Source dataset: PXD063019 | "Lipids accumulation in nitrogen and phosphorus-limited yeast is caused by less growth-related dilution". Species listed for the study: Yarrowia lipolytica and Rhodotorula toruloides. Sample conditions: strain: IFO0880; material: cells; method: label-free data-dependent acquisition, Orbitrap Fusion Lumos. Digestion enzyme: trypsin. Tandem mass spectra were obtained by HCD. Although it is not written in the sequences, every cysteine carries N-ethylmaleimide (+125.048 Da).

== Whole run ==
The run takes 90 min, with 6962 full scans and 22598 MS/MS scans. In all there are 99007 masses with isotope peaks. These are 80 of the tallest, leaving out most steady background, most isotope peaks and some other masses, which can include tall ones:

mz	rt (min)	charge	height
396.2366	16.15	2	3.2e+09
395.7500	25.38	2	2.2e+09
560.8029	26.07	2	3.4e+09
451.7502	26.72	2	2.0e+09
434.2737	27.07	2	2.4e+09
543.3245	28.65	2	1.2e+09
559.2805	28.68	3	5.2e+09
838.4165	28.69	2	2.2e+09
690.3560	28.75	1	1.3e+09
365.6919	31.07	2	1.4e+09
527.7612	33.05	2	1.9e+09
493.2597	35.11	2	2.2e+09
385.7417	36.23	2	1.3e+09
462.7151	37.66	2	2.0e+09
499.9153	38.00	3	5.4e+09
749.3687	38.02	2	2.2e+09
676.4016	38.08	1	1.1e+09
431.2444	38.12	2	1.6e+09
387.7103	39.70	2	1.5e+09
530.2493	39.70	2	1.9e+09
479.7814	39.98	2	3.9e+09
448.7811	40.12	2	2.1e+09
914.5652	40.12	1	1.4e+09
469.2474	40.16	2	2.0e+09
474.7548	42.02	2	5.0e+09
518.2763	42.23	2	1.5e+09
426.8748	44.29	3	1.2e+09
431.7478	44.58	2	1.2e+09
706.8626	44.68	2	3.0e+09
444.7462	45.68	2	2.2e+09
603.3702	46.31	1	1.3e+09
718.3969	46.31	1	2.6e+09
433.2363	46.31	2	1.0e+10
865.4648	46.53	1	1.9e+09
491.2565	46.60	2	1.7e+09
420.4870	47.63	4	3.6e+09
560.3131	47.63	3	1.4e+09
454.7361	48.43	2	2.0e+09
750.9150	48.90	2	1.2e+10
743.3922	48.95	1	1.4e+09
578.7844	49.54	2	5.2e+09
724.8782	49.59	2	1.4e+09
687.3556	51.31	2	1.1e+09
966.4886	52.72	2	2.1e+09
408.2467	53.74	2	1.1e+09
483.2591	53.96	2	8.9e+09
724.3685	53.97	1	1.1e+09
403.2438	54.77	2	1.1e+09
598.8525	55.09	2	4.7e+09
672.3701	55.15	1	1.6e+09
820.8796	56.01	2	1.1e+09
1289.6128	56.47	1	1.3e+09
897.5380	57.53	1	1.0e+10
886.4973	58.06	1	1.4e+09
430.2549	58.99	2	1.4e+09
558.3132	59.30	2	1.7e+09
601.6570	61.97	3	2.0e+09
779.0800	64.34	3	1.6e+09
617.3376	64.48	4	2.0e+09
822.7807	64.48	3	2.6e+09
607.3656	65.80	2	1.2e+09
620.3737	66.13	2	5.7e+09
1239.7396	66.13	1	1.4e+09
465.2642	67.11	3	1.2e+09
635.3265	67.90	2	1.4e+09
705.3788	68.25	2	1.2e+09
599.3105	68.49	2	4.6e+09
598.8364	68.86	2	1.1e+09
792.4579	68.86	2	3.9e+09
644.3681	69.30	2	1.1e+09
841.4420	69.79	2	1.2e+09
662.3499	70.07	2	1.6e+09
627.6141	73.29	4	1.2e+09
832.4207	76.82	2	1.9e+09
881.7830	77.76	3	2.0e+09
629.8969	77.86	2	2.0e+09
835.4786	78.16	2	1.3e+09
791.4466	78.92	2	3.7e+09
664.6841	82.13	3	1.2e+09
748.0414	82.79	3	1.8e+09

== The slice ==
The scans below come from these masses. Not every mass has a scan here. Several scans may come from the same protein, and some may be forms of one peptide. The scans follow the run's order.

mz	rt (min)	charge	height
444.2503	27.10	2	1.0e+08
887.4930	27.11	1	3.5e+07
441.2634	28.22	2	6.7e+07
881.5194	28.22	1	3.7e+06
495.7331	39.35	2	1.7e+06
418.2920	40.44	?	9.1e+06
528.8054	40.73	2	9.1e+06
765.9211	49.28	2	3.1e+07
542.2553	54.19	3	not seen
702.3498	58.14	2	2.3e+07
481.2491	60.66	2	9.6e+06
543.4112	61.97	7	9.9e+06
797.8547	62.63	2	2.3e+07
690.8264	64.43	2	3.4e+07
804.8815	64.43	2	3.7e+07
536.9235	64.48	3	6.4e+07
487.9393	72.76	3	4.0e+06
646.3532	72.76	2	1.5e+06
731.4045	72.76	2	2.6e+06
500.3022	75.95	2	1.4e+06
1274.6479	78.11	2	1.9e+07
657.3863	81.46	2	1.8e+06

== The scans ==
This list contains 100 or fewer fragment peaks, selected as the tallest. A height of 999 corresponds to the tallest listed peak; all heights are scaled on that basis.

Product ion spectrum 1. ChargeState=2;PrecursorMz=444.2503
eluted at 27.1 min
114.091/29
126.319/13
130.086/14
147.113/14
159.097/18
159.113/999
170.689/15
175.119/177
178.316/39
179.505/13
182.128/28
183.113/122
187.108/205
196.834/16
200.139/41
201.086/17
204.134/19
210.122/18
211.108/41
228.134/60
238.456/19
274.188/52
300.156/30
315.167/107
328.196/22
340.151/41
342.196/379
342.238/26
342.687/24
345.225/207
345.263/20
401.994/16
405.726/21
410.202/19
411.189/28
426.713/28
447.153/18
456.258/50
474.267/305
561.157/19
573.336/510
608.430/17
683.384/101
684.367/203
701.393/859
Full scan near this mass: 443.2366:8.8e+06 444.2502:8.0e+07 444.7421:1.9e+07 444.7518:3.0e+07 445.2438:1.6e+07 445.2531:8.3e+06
Fragment matches:
ion	m/z
y1 +R	175.119
y2 +V	274.188
y3 +A	345.225
y4 +E	474.267
y5 +V	573.336
y6 +Q	701.393
b2 +SV	187.108
b3 +Q	315.167
y3-NH3	328.196
y4-H2O	456.258
y6-H2O	683.384
y6-NH3	684.367
y6-H2O++	342.196
y6-NH3++	342.687
a2	159.113
internal VQ-CO	200.139
internal EA	201.086
internal VQ	228.134
internal VEA	300.156
Candidate sequences: {"SVQVEAVR": "99%"}
Protein: BY PROTMAP: gi|472581227|gb|EMS18971.1| oxysterol binding protein [Rhodosporidium toruloides NP11] gi|647399977|emb|CDR45006.1| RHTO0S10e04104g1_1 [Rhodosporidium toruloides] (FGENESH: predicted gene_6.235, A0A0K3CFV4)

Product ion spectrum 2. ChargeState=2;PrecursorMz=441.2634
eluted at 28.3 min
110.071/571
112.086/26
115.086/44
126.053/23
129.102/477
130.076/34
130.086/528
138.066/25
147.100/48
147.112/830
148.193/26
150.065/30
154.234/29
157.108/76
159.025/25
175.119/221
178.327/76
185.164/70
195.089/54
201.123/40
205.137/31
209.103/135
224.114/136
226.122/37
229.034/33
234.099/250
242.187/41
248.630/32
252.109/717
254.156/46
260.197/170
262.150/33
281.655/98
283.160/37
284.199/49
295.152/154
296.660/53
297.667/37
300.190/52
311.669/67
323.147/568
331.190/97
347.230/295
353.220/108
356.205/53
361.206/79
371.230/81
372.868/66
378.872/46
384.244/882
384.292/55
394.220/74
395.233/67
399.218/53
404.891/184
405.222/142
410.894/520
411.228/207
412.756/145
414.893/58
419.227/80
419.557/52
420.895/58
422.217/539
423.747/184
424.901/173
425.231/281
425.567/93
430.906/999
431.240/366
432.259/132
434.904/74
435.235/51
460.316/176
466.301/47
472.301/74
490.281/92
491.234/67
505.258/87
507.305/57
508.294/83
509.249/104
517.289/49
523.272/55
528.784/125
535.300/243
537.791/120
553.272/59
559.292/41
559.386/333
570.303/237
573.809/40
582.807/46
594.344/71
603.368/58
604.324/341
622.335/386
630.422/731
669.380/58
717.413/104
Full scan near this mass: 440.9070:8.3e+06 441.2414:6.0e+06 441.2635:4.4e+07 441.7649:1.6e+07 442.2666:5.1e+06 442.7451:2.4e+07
Fragment matches:
ion	m/z
y1 +K	147.112
y2 +I	260.197
y3 +S	347.230
y4 +I	460.316
y5 +V	559.386
y6 +A	630.422
y7++ +H	384.244
y8++ +G	412.756
b3 +GGH	252.109
b4 +A	323.147
b5 +V	422.217
b6 +I	535.300
b7 +S	622.335
b7++	311.669
y1-H2O	129.102
y1-NH3	130.086
y2-H2O	242.187
b3-H2O	234.099
b6-H2O	517.289
b7-H2O	604.324
b8-H2O	717.413
a3	224.114
a4	295.152
a5	394.220
a6	507.305
prec-H2O++	432.259
internal GH	195.089
internal IS	201.123
internal HA	209.103
internal AVI	284.199
internal VIS	300.190
internal AVIS	371.230
Imm-H	110.071
Candidate sequences: {"GGHAVISIK": "99%"}
Protein: rRNA 2'-O-methyltransferase fibrillarin (FGENESH: predicted gene_4.175, A0A0K3CCA4)

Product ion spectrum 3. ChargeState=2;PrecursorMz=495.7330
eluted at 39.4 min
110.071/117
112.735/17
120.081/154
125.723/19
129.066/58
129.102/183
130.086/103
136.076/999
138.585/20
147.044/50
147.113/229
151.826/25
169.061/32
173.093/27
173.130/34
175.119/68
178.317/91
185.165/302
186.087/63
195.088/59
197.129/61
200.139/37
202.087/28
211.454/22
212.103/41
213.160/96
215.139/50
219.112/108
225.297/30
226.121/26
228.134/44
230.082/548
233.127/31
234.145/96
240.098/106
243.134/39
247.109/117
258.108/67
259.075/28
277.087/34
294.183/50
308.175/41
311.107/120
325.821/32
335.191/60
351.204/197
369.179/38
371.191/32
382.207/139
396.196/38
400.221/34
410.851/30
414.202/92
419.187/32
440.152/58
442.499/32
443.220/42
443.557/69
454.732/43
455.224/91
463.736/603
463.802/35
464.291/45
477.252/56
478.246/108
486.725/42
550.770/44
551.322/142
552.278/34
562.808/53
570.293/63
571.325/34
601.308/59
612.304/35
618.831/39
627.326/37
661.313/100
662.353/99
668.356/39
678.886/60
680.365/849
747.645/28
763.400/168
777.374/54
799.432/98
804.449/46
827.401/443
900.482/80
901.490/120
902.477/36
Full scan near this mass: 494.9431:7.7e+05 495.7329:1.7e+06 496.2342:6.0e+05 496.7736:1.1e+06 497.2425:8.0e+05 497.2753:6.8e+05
Fragment matches:
ion	m/z
y1 +K	147.113
y2 +F	294.183
y3 +G	351.204
y4 +I	464.291
y5 +S	551.322
y6 +E	680.365
y7 +M[Oxidation]	827.401
y7++	414.202
b2 +YM[Oxidation]	311.107
b3 +E	440.152
y1-H2O	129.102
y1-NH3	130.086
y6-H2O	662.353
y7-CH4SO	763.400
y7-CH4SO++	382.207
b2-CH4SO	247.109
prec-CH4SO++	463.736
Imm-F	120.081
Imm-Y	136.076
Candidate sequences: {"YM[Oxidation]ESIGFK": "99%"}
Protein: FGENESH: predicted gene_15.204 protein (FGENESH: predicted gene_15.204, A0A0K3CQS8)

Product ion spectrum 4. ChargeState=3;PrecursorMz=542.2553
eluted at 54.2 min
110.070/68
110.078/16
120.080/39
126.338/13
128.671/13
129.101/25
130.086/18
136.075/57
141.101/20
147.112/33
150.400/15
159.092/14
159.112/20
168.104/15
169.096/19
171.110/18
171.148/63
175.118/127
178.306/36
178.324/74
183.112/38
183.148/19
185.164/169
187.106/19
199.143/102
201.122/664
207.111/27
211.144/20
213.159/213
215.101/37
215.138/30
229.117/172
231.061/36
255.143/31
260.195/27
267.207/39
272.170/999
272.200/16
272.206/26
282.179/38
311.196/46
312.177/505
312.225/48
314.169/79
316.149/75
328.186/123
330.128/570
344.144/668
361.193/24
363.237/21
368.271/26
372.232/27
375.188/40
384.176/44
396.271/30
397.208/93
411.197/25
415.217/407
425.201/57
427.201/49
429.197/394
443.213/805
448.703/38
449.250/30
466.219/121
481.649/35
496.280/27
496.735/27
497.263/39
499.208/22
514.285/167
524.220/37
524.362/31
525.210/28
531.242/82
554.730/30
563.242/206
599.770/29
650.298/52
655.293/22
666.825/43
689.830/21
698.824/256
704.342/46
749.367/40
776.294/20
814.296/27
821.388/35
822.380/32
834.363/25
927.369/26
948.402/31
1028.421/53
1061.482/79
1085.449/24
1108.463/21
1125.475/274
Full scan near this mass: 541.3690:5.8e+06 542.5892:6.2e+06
Fragment matches:
ion	m/z
y1 +R	175.118
y2 +P	272.170
y6	834.363
y7 +N	948.402
y8 +H	1085.449
y9++ +L	599.770
y10++ +T	650.298
y11++ +P	698.824
y11+++	466.219
b2 +DL	229.117
y2-NH3	255.143
y11-CH4SO++	666.825
y11-H2O++	689.830
a2	201.122
internal PTLH	449.250
internal PTLHNW	749.367
Imm-H	110.070
Imm-W	159.092
Candidate sequences: {"DLPTLHNWM[Oxidation]NDPR": "99%"}
Protein: FGENESH: predicted gene_15.204 protein (FGENESH: predicted gene_15.204, A0A0K3CQS8)

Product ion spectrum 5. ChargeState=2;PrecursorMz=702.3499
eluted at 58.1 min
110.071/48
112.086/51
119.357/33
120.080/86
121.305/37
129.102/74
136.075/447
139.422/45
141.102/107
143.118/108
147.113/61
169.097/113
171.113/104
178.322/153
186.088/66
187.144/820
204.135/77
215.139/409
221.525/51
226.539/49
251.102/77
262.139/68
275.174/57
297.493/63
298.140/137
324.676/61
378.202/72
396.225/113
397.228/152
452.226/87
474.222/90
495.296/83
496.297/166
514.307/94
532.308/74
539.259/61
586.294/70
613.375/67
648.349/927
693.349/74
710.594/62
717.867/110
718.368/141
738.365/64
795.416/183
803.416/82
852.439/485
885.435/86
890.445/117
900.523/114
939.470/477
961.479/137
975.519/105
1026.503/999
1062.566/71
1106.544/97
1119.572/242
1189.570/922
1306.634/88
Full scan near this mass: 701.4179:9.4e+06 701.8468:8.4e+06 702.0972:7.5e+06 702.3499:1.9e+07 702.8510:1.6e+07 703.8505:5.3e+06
Fragment matches:
ion	m/z
y4	452.226
y6 +PV	648.349
y6++	324.676
y7 +F	795.416
y8 +G	852.439
y9 +S	939.470
y10 +S	1026.503
y11 +Y	1189.570
b2 +TL	215.139
b3 +Y	378.202
a2	187.144
prec-H2O++	693.349
internal YS	251.102
Imm-R-NH3	112.086
Imm-F	120.080
Imm-Y	136.075
Candidate sequences: {"TLYSSGFPVGGYR": "99%"}
Protein: Transmembrane 9 superfamily member (FGENESH: predicted gene_3.320, A0A0K3CAU8)

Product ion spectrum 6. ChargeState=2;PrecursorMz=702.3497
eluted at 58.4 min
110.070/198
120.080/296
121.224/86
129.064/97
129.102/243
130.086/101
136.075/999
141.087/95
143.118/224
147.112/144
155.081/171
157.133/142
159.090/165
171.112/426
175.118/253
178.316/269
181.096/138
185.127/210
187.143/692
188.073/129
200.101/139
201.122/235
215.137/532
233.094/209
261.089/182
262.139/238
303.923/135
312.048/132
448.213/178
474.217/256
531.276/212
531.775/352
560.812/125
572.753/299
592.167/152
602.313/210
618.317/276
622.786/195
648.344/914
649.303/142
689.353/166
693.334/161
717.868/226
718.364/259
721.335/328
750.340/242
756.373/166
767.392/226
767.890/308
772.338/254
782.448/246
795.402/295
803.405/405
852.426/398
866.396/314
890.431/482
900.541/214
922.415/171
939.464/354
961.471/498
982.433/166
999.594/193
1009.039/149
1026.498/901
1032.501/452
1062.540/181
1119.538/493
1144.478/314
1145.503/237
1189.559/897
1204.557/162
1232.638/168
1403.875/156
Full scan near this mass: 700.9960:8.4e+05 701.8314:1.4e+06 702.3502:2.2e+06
The same precursor as scan 5 and at about the same time. Recurring here: that scan's b2, y6, y7, y8, y9, y10 and y11.
Fragment matches:
ion	m/z
y1 +R	175.118
y6	648.344
y7 +F	795.402
y8 +G	852.426
y9 +S	939.464
y10 +S	1026.498
y11 +Y	1189.559
b2 +TL	215.137
a2	187.143
prec-H2O++	693.334
Imm-F	120.080
Imm-Y	136.075
Candidate sequences: {"TLYSSGFPVGGYR": "99%"}
Protein: Transmembrane 9 superfamily member (FGENESH: predicted gene_3.320, A0A0K3CAU8)

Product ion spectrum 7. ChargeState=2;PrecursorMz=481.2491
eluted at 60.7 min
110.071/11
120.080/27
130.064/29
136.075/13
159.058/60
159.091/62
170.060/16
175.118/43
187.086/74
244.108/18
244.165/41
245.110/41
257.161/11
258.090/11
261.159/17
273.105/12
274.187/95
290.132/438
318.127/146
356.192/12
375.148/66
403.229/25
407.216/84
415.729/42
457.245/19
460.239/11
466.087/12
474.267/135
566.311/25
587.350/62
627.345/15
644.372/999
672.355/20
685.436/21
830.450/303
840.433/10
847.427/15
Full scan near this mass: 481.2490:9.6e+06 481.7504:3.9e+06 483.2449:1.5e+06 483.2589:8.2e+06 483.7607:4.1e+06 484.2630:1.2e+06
Fragment matches:
ion	m/z
y1 +R	175.118
y2 +V	274.187
y3 +E	403.229
y4 +A	474.267
y5 +L	587.350
y6 +G	644.372
y7 +W	830.450
y7++	415.729
b2 +MW	318.127
b3 +G	375.148
y2-NH3	257.161
y6-NH3	627.345
y7-NH3++	407.216
a2	290.132
internal WG	244.108
Imm-W	159.091
Candidate sequences: {"MWGLAEVR": "99%"}
Protein: BY PROTMAP: gi|342319567|gb|EGU11514.1| Signal transducer [Rhodotorula glutinis ATCC 204091] (FGENESH: predicted gene_6.25, A0A0K3CF94)

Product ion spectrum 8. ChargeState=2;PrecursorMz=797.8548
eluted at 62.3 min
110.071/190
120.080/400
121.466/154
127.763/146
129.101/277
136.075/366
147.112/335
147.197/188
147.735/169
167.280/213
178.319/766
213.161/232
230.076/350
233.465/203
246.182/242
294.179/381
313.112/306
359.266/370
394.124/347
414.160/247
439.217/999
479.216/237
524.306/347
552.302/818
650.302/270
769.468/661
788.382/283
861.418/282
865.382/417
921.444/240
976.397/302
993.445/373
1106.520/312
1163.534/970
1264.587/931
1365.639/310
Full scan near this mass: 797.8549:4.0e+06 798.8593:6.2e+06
Fragment matches:
ion	m/z
y1 +K	147.112
y2 +F	294.179
y6	865.382
y7 +Q	993.445
y8 +L	1106.520
y9 +G	1163.534
y10 +T	1264.587
y11 +T	1365.639
b2 +ND	230.076
y1-H2O	129.101
y7-NH3	976.397
b3-H2O	313.112
b4-H2O	414.160
Imm-F	120.080
Candidate sequences: {"NDTTGLQCDVEFK": "99%"}
Protein: BY PROTMAP: gi|472581227|gb|EMS18971.1| oxysterol binding protein [Rhodosporidium toruloides NP11] gi|647399977|emb|CDR45006.1| RHTO0S10e04104g1_1 [Rhodosporidium toruloides] (FGENESH: predicted gene_6.235, A0A0K3CFV4)

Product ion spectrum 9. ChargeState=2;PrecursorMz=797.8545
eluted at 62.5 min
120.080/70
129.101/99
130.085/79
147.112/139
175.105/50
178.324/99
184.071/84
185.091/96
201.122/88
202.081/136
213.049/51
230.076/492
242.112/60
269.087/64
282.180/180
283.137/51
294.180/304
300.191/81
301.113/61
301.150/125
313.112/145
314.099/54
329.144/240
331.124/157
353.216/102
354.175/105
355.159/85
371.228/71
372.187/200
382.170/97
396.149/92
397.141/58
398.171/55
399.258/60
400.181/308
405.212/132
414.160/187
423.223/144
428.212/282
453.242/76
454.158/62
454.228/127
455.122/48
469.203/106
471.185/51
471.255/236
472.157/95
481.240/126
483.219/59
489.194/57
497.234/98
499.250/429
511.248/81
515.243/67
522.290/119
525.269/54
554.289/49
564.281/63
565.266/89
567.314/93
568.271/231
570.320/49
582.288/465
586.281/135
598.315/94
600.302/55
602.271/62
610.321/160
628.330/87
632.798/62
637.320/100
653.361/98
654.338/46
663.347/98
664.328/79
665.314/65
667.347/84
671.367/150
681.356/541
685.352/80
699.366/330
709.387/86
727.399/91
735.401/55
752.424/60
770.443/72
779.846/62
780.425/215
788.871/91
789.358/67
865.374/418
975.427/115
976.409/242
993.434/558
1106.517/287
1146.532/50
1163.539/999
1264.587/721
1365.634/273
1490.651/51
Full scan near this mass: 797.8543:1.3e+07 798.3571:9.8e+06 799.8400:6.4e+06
The same precursor as scan 8 and at about the same time. Recurring here: scan 8's y1, y2, y6, y7, y8, y9, y10 and y11.
Fragment matches:
ion	m/z
y1 +K	147.112
y2 +F	294.180
y3 +E	423.223
y4 +V	522.290
y5 +D	637.320
y6 +C	865.374
y7 +Q	993.434
y8 +L	1106.517
y9 +G	1163.539
y10 +T	1264.587
y10++	632.798
y11 +T	1365.634
b2 +ND	230.076
b3 +T	331.124
b5 +TG	489.194
b6 +L	602.271
y1-H2O	129.101
y1-NH3	130.085
y3-H2O	405.212
y7-H2O	975.427
y7-NH3	976.409
b2-NH3	213.049
b3-H2O	313.112
b3-NH3	314.099
b4-H2O	414.160
b5-H2O	471.185
a2	202.081
Imm-F	120.080
Candidate sequences: {"NDTTGLQCDVEFK": "99%"}
Protein: BY PROTMAP: gi|472581227|gb|EMS18971.1| oxysterol binding protein [Rhodosporidium toruloides NP11] gi|647399977|emb|CDR45006.1| RHTO0S10e04104g1_1 [Rhodosporidium toruloides] (FGENESH: predicted gene_6.235, A0A0K3CFV4)

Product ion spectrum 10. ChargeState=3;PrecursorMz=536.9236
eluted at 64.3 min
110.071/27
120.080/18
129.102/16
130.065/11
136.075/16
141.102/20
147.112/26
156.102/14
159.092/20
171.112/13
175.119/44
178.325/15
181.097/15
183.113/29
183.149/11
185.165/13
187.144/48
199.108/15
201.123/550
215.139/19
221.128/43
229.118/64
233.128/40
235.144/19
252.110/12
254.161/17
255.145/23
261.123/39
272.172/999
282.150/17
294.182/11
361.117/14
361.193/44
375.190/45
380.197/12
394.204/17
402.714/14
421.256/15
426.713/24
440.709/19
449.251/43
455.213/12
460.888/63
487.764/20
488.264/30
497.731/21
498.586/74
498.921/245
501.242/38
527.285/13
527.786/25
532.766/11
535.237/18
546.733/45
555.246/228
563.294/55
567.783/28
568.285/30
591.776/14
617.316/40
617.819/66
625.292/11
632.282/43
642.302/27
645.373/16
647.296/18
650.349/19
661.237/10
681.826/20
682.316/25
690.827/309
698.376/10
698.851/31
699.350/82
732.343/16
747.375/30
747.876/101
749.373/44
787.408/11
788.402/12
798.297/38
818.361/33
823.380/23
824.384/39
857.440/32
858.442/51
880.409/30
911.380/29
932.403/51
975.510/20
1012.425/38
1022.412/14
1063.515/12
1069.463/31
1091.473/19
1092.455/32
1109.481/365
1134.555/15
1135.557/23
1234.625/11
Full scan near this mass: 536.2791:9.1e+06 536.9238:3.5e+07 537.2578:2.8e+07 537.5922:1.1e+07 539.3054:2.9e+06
Compared with scan 4, the neutral mass is about 16.00 Da lighter. The peaks in common include scan 4's b2, y1 and y2. Moved by the same mass, divided by the ion's charge: scan 4's y6 to 818.361, y7 to 932.403, y8 to 1069.463, y9++ to 591.776, y10++ to 642.302.
Fragment matches:
ion	m/z
y1 +R	175.119
y2 +P	272.172
y4 +ND	501.242
y5 +M	632.282
y6 +W	818.361
y7 +N	932.403
y8 +H	1069.463
y8++	535.237
y9++ +L	591.776
y10++ +T	642.302
y11++ +P	690.827
y11+++	460.888
y12++ +L	747.375
y12+++	498.586
b2 +DL	229.118
y2-H2O	254.161
y2-NH3	255.145
y11-H2O++	681.826
y11-NH3++	682.316
a2	201.123
internal PT-CO	171.112
internal PT-H2O	181.097
internal TL-CO	187.144
internal PT	199.108
internal TL	215.139
internal HN	252.110
internal MND	361.117
internal PTLH	449.251
internal PTLHN	563.294
internal PTLHNW	749.373
Imm-H	110.071
Imm-W	159.092
Candidate sequences: {"DLPTLHNWMNDPR": "99%"}
Protein: FGENESH: predicted gene_15.204 protein (FGENESH: predicted gene_15.204, A0A0K3CQS8)
Looks chimeric with: IPYVAFEHFEQVK (3+, m/z 536.28): y1 147.112, y5 650.349, y6 787.408, y8 1063.515, y9 1134.555

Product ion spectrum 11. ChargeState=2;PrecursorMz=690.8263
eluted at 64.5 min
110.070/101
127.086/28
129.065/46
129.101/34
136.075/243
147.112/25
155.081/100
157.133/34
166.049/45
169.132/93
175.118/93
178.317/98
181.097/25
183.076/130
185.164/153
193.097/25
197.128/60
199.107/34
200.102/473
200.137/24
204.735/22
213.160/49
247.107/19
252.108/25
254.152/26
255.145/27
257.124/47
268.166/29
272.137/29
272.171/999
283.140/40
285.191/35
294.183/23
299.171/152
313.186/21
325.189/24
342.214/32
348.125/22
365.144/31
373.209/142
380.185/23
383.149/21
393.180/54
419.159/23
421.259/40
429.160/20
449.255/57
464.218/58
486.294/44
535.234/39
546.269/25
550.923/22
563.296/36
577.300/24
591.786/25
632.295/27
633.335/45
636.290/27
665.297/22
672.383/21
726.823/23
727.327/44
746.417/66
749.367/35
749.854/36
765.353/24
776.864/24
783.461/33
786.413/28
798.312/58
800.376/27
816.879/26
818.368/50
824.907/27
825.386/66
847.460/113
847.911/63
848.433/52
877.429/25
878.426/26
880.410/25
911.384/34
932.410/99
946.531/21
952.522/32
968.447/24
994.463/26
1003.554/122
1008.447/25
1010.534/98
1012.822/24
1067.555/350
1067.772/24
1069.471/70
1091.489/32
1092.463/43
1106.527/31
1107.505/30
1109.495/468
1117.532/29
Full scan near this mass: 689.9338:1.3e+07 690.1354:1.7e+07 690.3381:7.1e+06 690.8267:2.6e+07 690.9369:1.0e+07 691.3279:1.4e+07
Relative to scan 10, this peptide measures about 228.11 Da lighter. The peaks in common include scan 10's y1, y2, y6, y7, y8, y8++ and y9++.
Fragment matches:
ion	m/z
y1 +R	175.118
y2 +P	272.171
y6	818.368
y7 +N	932.410
y8 +H	1069.471
y8++	535.234
y9++ +L	591.786
b2 +PT	199.107
b4 +LH	449.255
b5 +N	563.296
b6 +W	749.367
b7 +M	880.410
b8 +N	994.463
b9 +D	1109.495
y2-NH3	255.145
b2-H2O	181.097
b3-H2O	294.183
b5-NH3	546.269
b9-H2O	1091.489
b9-NH3	1092.463
a4	421.259
Imm-H	110.070
Candidate sequences: {"PTLHNWMNDPR": "99%"}
Protein: FGENESH: predicted gene_15.204 protein (FGENESH: predicted gene_15.204, A0A0K3CQS8)

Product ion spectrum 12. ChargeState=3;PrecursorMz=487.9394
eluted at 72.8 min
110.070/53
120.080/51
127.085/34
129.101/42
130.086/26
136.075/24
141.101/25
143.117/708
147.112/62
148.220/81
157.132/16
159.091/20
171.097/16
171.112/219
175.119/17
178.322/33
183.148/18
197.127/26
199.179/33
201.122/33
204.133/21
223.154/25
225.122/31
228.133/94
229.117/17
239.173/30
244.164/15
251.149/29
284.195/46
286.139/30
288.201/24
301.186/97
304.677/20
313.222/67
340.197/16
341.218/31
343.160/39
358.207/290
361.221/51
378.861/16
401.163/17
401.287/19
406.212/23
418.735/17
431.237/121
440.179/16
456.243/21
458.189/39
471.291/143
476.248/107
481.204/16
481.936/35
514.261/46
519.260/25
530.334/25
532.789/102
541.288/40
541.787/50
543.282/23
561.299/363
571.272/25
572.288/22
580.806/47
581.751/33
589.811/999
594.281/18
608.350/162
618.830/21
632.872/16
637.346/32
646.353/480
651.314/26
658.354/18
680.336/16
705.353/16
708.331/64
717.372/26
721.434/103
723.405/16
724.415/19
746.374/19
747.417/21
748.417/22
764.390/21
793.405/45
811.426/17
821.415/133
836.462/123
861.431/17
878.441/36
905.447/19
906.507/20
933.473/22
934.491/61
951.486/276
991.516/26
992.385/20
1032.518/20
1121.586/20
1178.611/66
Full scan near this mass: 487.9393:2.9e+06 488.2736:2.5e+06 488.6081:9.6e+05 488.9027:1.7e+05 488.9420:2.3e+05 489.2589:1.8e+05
Fragment matches:
ion	m/z
y1 +K	147.112
y2 +G	204.133
y3 +P	301.186
y4 +G	358.207
y5 +I	471.291
y6 +H	608.350
y6++	304.677
y7 +I	721.434
y7++	361.221
y8 +D	836.462
y8++	418.735
y9 +D	951.486
y9++	476.248
y10++ +L	532.789
y11 +G	1121.586
y11++	561.299
y12 +G	1178.611
y12++	589.811
y13++ +L	646.353
y13+++	431.237
b2 +GI	171.112
b3 +L	284.195
b4 +G	341.218
b10	991.516
b14++	658.354
y1-H2O	129.101
y1-NH3	130.086
y4-H2O	340.197
y4-NH3++	171.097
y9-H2O	933.473
y12-H2O++	580.806
y13-H2O++	637.346
a2	143.117
a4	313.222
prec-H2O+++	481.936
internal LD-CO	201.122
internal IH-CO	223.154
internal LGG	228.133
internal LD	229.117
internal IH	251.149
internal GLD	286.139
internal GGLD	343.160
internal GLDD	401.163
internal DDIH	481.204
Imm-H	110.070
Candidate sequences: {"GILGGLDDIHIGPGK": "99%"}
Protein: rRNA 2'-O-methyltransferase fibrillarin (FGENESH: predicted gene_4.175, A0A0K3CCA4)

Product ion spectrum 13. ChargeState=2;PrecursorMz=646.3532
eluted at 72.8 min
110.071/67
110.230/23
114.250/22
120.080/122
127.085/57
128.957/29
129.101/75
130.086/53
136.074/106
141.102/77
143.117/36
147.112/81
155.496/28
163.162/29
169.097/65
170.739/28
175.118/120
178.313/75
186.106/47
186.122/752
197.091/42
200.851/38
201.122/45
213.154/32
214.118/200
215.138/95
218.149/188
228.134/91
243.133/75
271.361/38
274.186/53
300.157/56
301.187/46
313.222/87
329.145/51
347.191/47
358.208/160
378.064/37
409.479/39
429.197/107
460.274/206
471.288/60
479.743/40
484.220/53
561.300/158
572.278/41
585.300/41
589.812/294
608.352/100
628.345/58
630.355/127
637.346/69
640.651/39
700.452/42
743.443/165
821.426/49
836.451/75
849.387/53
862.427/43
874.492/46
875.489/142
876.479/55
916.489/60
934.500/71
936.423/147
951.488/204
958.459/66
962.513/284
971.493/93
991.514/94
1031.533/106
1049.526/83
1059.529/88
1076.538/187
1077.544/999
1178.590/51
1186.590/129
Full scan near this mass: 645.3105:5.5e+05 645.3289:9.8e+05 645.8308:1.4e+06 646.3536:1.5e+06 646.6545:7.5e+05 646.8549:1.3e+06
Relative to scan 12, the neutral mass is about 170.10 Da lighter. The two peak together, so the shorter may have broken off the longer in the ion source. Recurring here: scan 12's y3, y4, y5, y6, y8, y9, y11++ and y12++.
Fragment matches:
ion	m/z
y1 +K	147.112
y3 +PG	301.187
y4 +G	358.208
y5 +I	471.288
y6 +H	608.352
y8 +DI	836.451
y9 +D	951.488
y11++ +GL	561.300
y12++ +G	589.812
b3 +LGG	228.134
b9	934.500
b10 +G	991.514
y1-H2O	129.101
y1-NH3	130.086
y2-H2O	186.122
b9-H2O	916.489
a2	143.117
prec-H2O++	637.346
Imm-H	110.071
Candidate sequences: {"LGGLDDIHIGPGK": "99%"}
Protein: rRNA 2'-O-methyltransferase fibrillarin (FGENESH: predicted gene_4.175, A0A0K3CCA4)

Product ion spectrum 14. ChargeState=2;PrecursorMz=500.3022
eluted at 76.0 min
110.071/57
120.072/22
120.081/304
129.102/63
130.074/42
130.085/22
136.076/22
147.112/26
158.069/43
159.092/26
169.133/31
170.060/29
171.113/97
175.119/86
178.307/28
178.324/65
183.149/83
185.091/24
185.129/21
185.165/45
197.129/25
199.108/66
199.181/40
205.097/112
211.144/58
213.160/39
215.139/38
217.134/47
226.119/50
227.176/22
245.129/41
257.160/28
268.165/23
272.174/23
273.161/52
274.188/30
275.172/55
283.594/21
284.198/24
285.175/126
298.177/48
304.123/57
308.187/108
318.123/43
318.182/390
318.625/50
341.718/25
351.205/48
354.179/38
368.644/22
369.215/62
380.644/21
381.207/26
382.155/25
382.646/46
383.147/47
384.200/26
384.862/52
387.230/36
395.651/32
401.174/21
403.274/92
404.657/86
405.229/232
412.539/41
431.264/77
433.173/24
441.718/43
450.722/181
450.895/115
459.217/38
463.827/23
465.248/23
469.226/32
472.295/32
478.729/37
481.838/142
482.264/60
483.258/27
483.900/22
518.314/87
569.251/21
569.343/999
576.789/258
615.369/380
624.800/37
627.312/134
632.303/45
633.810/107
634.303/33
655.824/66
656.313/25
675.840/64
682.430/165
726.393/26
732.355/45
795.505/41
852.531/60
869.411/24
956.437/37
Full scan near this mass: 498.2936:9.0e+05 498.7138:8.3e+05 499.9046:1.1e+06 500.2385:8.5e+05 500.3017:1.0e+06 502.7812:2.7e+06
Fragment matches:
ion	m/z
y1 +R	175.119
y2 +P	272.174
y4 +LS	472.295
y5 +P	569.343
y5++	285.175
y6 +L	682.430
y6++	341.718
y7 +L	795.505
y8 +G	852.531
b2 +FG	205.097
b3 +L	318.182
b4 +L	431.264
a4	403.274
internal GLL	284.198
internal PLS	298.177
Imm-F	120.081
Candidate sequences: {"FGLLPLSPR": "99%"}
Protein: Peroxisomal biogenesis factor 11 (FGENESH: predicted gene_6.467, A0A0K3CD66)

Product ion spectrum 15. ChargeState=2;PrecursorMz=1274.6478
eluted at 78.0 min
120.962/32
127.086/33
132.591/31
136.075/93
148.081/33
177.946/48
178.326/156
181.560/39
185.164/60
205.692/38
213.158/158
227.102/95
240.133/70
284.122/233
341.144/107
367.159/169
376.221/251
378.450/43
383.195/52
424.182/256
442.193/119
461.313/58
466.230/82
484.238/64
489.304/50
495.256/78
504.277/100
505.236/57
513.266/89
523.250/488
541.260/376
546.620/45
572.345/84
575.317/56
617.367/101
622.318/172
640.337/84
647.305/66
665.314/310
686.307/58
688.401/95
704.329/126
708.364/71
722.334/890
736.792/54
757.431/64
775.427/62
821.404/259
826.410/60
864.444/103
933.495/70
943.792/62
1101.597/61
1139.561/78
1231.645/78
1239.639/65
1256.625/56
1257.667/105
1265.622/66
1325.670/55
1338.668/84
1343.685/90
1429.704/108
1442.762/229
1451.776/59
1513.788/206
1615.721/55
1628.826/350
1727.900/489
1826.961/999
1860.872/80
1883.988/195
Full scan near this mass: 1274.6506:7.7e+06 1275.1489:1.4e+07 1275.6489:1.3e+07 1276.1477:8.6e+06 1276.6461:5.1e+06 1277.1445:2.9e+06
Fragment matches:
ion	m/z
y6	665.314
y7 +G	722.334
y8 +V	821.404
y14	1429.704
y19	1860.872
b2 +VL	213.158
b3 +Y	376.221
b4 +L	489.304
b6 +GA	617.367
b7 +A	688.401
b8 +S	775.427
b10 +GT	933.495
b14	1343.685
b15 +V	1442.762
b16 +A	1513.788
b17 +D	1628.826
b18 +V	1727.900
b18++	864.444
b19 +V	1826.961
b20 +G	1883.988
y6-H2O	647.305
y7-H2O	704.329
b8-H2O	757.431
b12-H2O	1101.597
b14-H2O	1325.670
a2	185.164
a4	461.313
prec-H2O++	1265.622
internal PE	227.102
internal GPE	284.122
internal GPEG	341.144
internal PEGTV	484.238
Imm-Y	136.075
Candidate sequences: {"VLYLGAASGTSVSHVADVVGPEGTVY": "99%"}
Protein: rRNA 2'-O-methyltransferase fibrillarin (FGENESH: predicted gene_4.175, A0A0K3CCA4)

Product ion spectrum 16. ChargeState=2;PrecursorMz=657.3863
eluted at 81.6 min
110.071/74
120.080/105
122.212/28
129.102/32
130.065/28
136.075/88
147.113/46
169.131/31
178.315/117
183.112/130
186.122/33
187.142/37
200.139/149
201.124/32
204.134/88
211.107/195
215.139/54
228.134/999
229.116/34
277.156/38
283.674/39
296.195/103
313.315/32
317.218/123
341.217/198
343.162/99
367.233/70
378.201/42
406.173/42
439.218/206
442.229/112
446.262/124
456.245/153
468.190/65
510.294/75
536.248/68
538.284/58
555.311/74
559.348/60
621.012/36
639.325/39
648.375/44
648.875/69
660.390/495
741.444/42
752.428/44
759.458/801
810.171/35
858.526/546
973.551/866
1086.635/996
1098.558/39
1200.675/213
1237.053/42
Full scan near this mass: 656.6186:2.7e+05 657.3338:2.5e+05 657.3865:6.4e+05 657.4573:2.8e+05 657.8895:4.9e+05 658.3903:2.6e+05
Fragment matches:
ion	m/z
y1 +K	147.113
y2 +G	204.134
y3 +L	317.218
y4 +E	446.262
y5 +I	559.348
y6 +T	660.390
y7 +V	759.458
y8 +V	858.526
y9 +D	973.551
y10 +L	1086.635
y11 +N	1200.675
b2 +LN	228.134
b3 +L	341.217
b4 +D	456.245
b5 +V	555.311
y1-H2O	129.102
y2-H2O	186.122
y7-H2O	741.444
b2-NH3	211.107
b4-NH3	439.218
b5-NH3	538.284
a2	200.139
prec-H2O++	648.375
prec-NH3++	648.875
internal VT-H2O	183.112
internal TI-CO	187.142
internal VT	201.124
internal TI	215.139
internal LD	229.116
internal NLD	343.162
internal NLDV	442.229
Candidate sequences: {"LNLDVVTIELGK": "99%"}
Protein: Alkaline phosphatase (RHTO0S_06e10066g, A0A061B392)

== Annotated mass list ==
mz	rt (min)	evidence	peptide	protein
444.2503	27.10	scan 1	SVQVEAVR	BY PROTMAP: gi|472581227|gb|EMS18971.1| oxysterol binding protein [Rhodosporidium toruloides NP11] gi|647399977|emb|CDR45006.1| RHTO0S10e04104g1_1 [Rhodosporidium toruloides] (A0A0K3CFV4)
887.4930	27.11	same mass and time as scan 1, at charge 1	SVQVEAVR	BY PROTMAP: gi|472581227|gb|EMS18971.1| oxysterol binding protein [Rhodosporidium toruloides NP11] gi|647399977|emb|CDR45006.1| RHTO0S10e04104g1_1 [Rhodosporidium toruloides] (A0A0K3CFV4)
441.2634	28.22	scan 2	GGHAVISIK	rRNA 2'-O-methyltransferase fibrillarin (A0A0K3CCA4)
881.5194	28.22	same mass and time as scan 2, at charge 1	GGHAVISIK	rRNA 2'-O-methyltransferase fibrillarin (A0A0K3CCA4)
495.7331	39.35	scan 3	YM[Oxidation]ESIGFK	FGENESH: predicted gene_15.204 protein (A0A0K3CQS8)
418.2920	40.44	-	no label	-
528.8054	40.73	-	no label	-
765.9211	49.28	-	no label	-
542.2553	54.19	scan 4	DLPTLHNWM[Oxidation]NDPR	FGENESH: predicted gene_15.204 protein (A0A0K3CQS8)
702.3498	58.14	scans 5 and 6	TLYSSGFPVGGYR	Transmembrane 9 superfamily member (A0A0K3CAU8)
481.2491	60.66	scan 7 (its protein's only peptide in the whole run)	MWGLAEVR	BY PROTMAP: gi|342319567|gb|EGU11514.1| Signal transducer [Rhodotorula glutinis ATCC 204091] (A0A0K3CF94) (rests on one peptide)
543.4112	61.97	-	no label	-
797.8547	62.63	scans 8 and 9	NDTTGLQCDVEFK	BY PROTMAP: gi|472581227|gb|EMS18971.1| oxysterol binding protein [Rhodosporidium toruloides NP11] gi|647399977|emb|CDR45006.1| RHTO0S10e04104g1_1 [Rhodosporidium toruloides] (A0A0K3CFV4)
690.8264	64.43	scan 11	PTLHNWMNDPR	FGENESH: predicted gene_15.204 protein (A0A0K3CQS8)
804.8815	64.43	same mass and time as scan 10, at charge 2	DLPTLHNWMNDPR	FGENESH: predicted gene_15.204 protein (A0A0K3CQS8)
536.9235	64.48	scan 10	DLPTLHNWMNDPR	FGENESH: predicted gene_15.204 protein (A0A0K3CQS8)
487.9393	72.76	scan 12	GILGGLDDIHIGPGK	rRNA 2'-O-methyltransferase fibrillarin (A0A0K3CCA4)
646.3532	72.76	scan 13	LGGLDDIHIGPGK	rRNA 2'-O-methyltransferase fibrillarin (A0A0K3CCA4)
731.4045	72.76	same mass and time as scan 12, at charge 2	GILGGLDDIHIGPGK	rRNA 2'-O-methyltransferase fibrillarin (A0A0K3CCA4)
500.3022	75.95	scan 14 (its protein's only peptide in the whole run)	FGLLPLSPR	Peroxisomal biogenesis factor 11 (A0A0K3CD66) (rests on one peptide)
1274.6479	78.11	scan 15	VLYLGAASGTSVSHVADVVGPEGTVY	rRNA 2'-O-methyltransferase fibrillarin (A0A0K3CCA4)
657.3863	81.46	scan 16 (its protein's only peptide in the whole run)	LNLDVVTIELGK	Alkaline phosphatase (A0A061B392) (rests on one peptide)

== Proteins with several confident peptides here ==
- Scans 1, 8 and 9: 2 peptides of BY PROTMAP: gi|472581227|gb|EMS18971.1| oxysterol binding protein [Rhodosporidium toruloides NP11] gi|647399977|emb|CDR45006.1| RHTO0S10e04104g1_1 [Rhodosporidium toruloides] (FGENESH: predicted gene_6.235, A0A0K3CFV4). These scans cover residues 259-271 and 412-419 of its 458 residues.
- Scans 2, 12, 13 and 15: 4 peptides of rRNA 2'-O-methyltransferase fibrillarin (FGENESH: predicted gene_4.175, A0A0K3CCA4). These scans cover residues 163-177, 179-204 and 273-281 of its 335 residues.
- Scans 3, 4, 10 and 11: 3 peptides of FGENESH: predicted gene_15.204 protein (FGENESH: predicted gene_15.204, A0A0K3CQS8). These scans cover residues 211-223 and 354-361 of its 389 residues.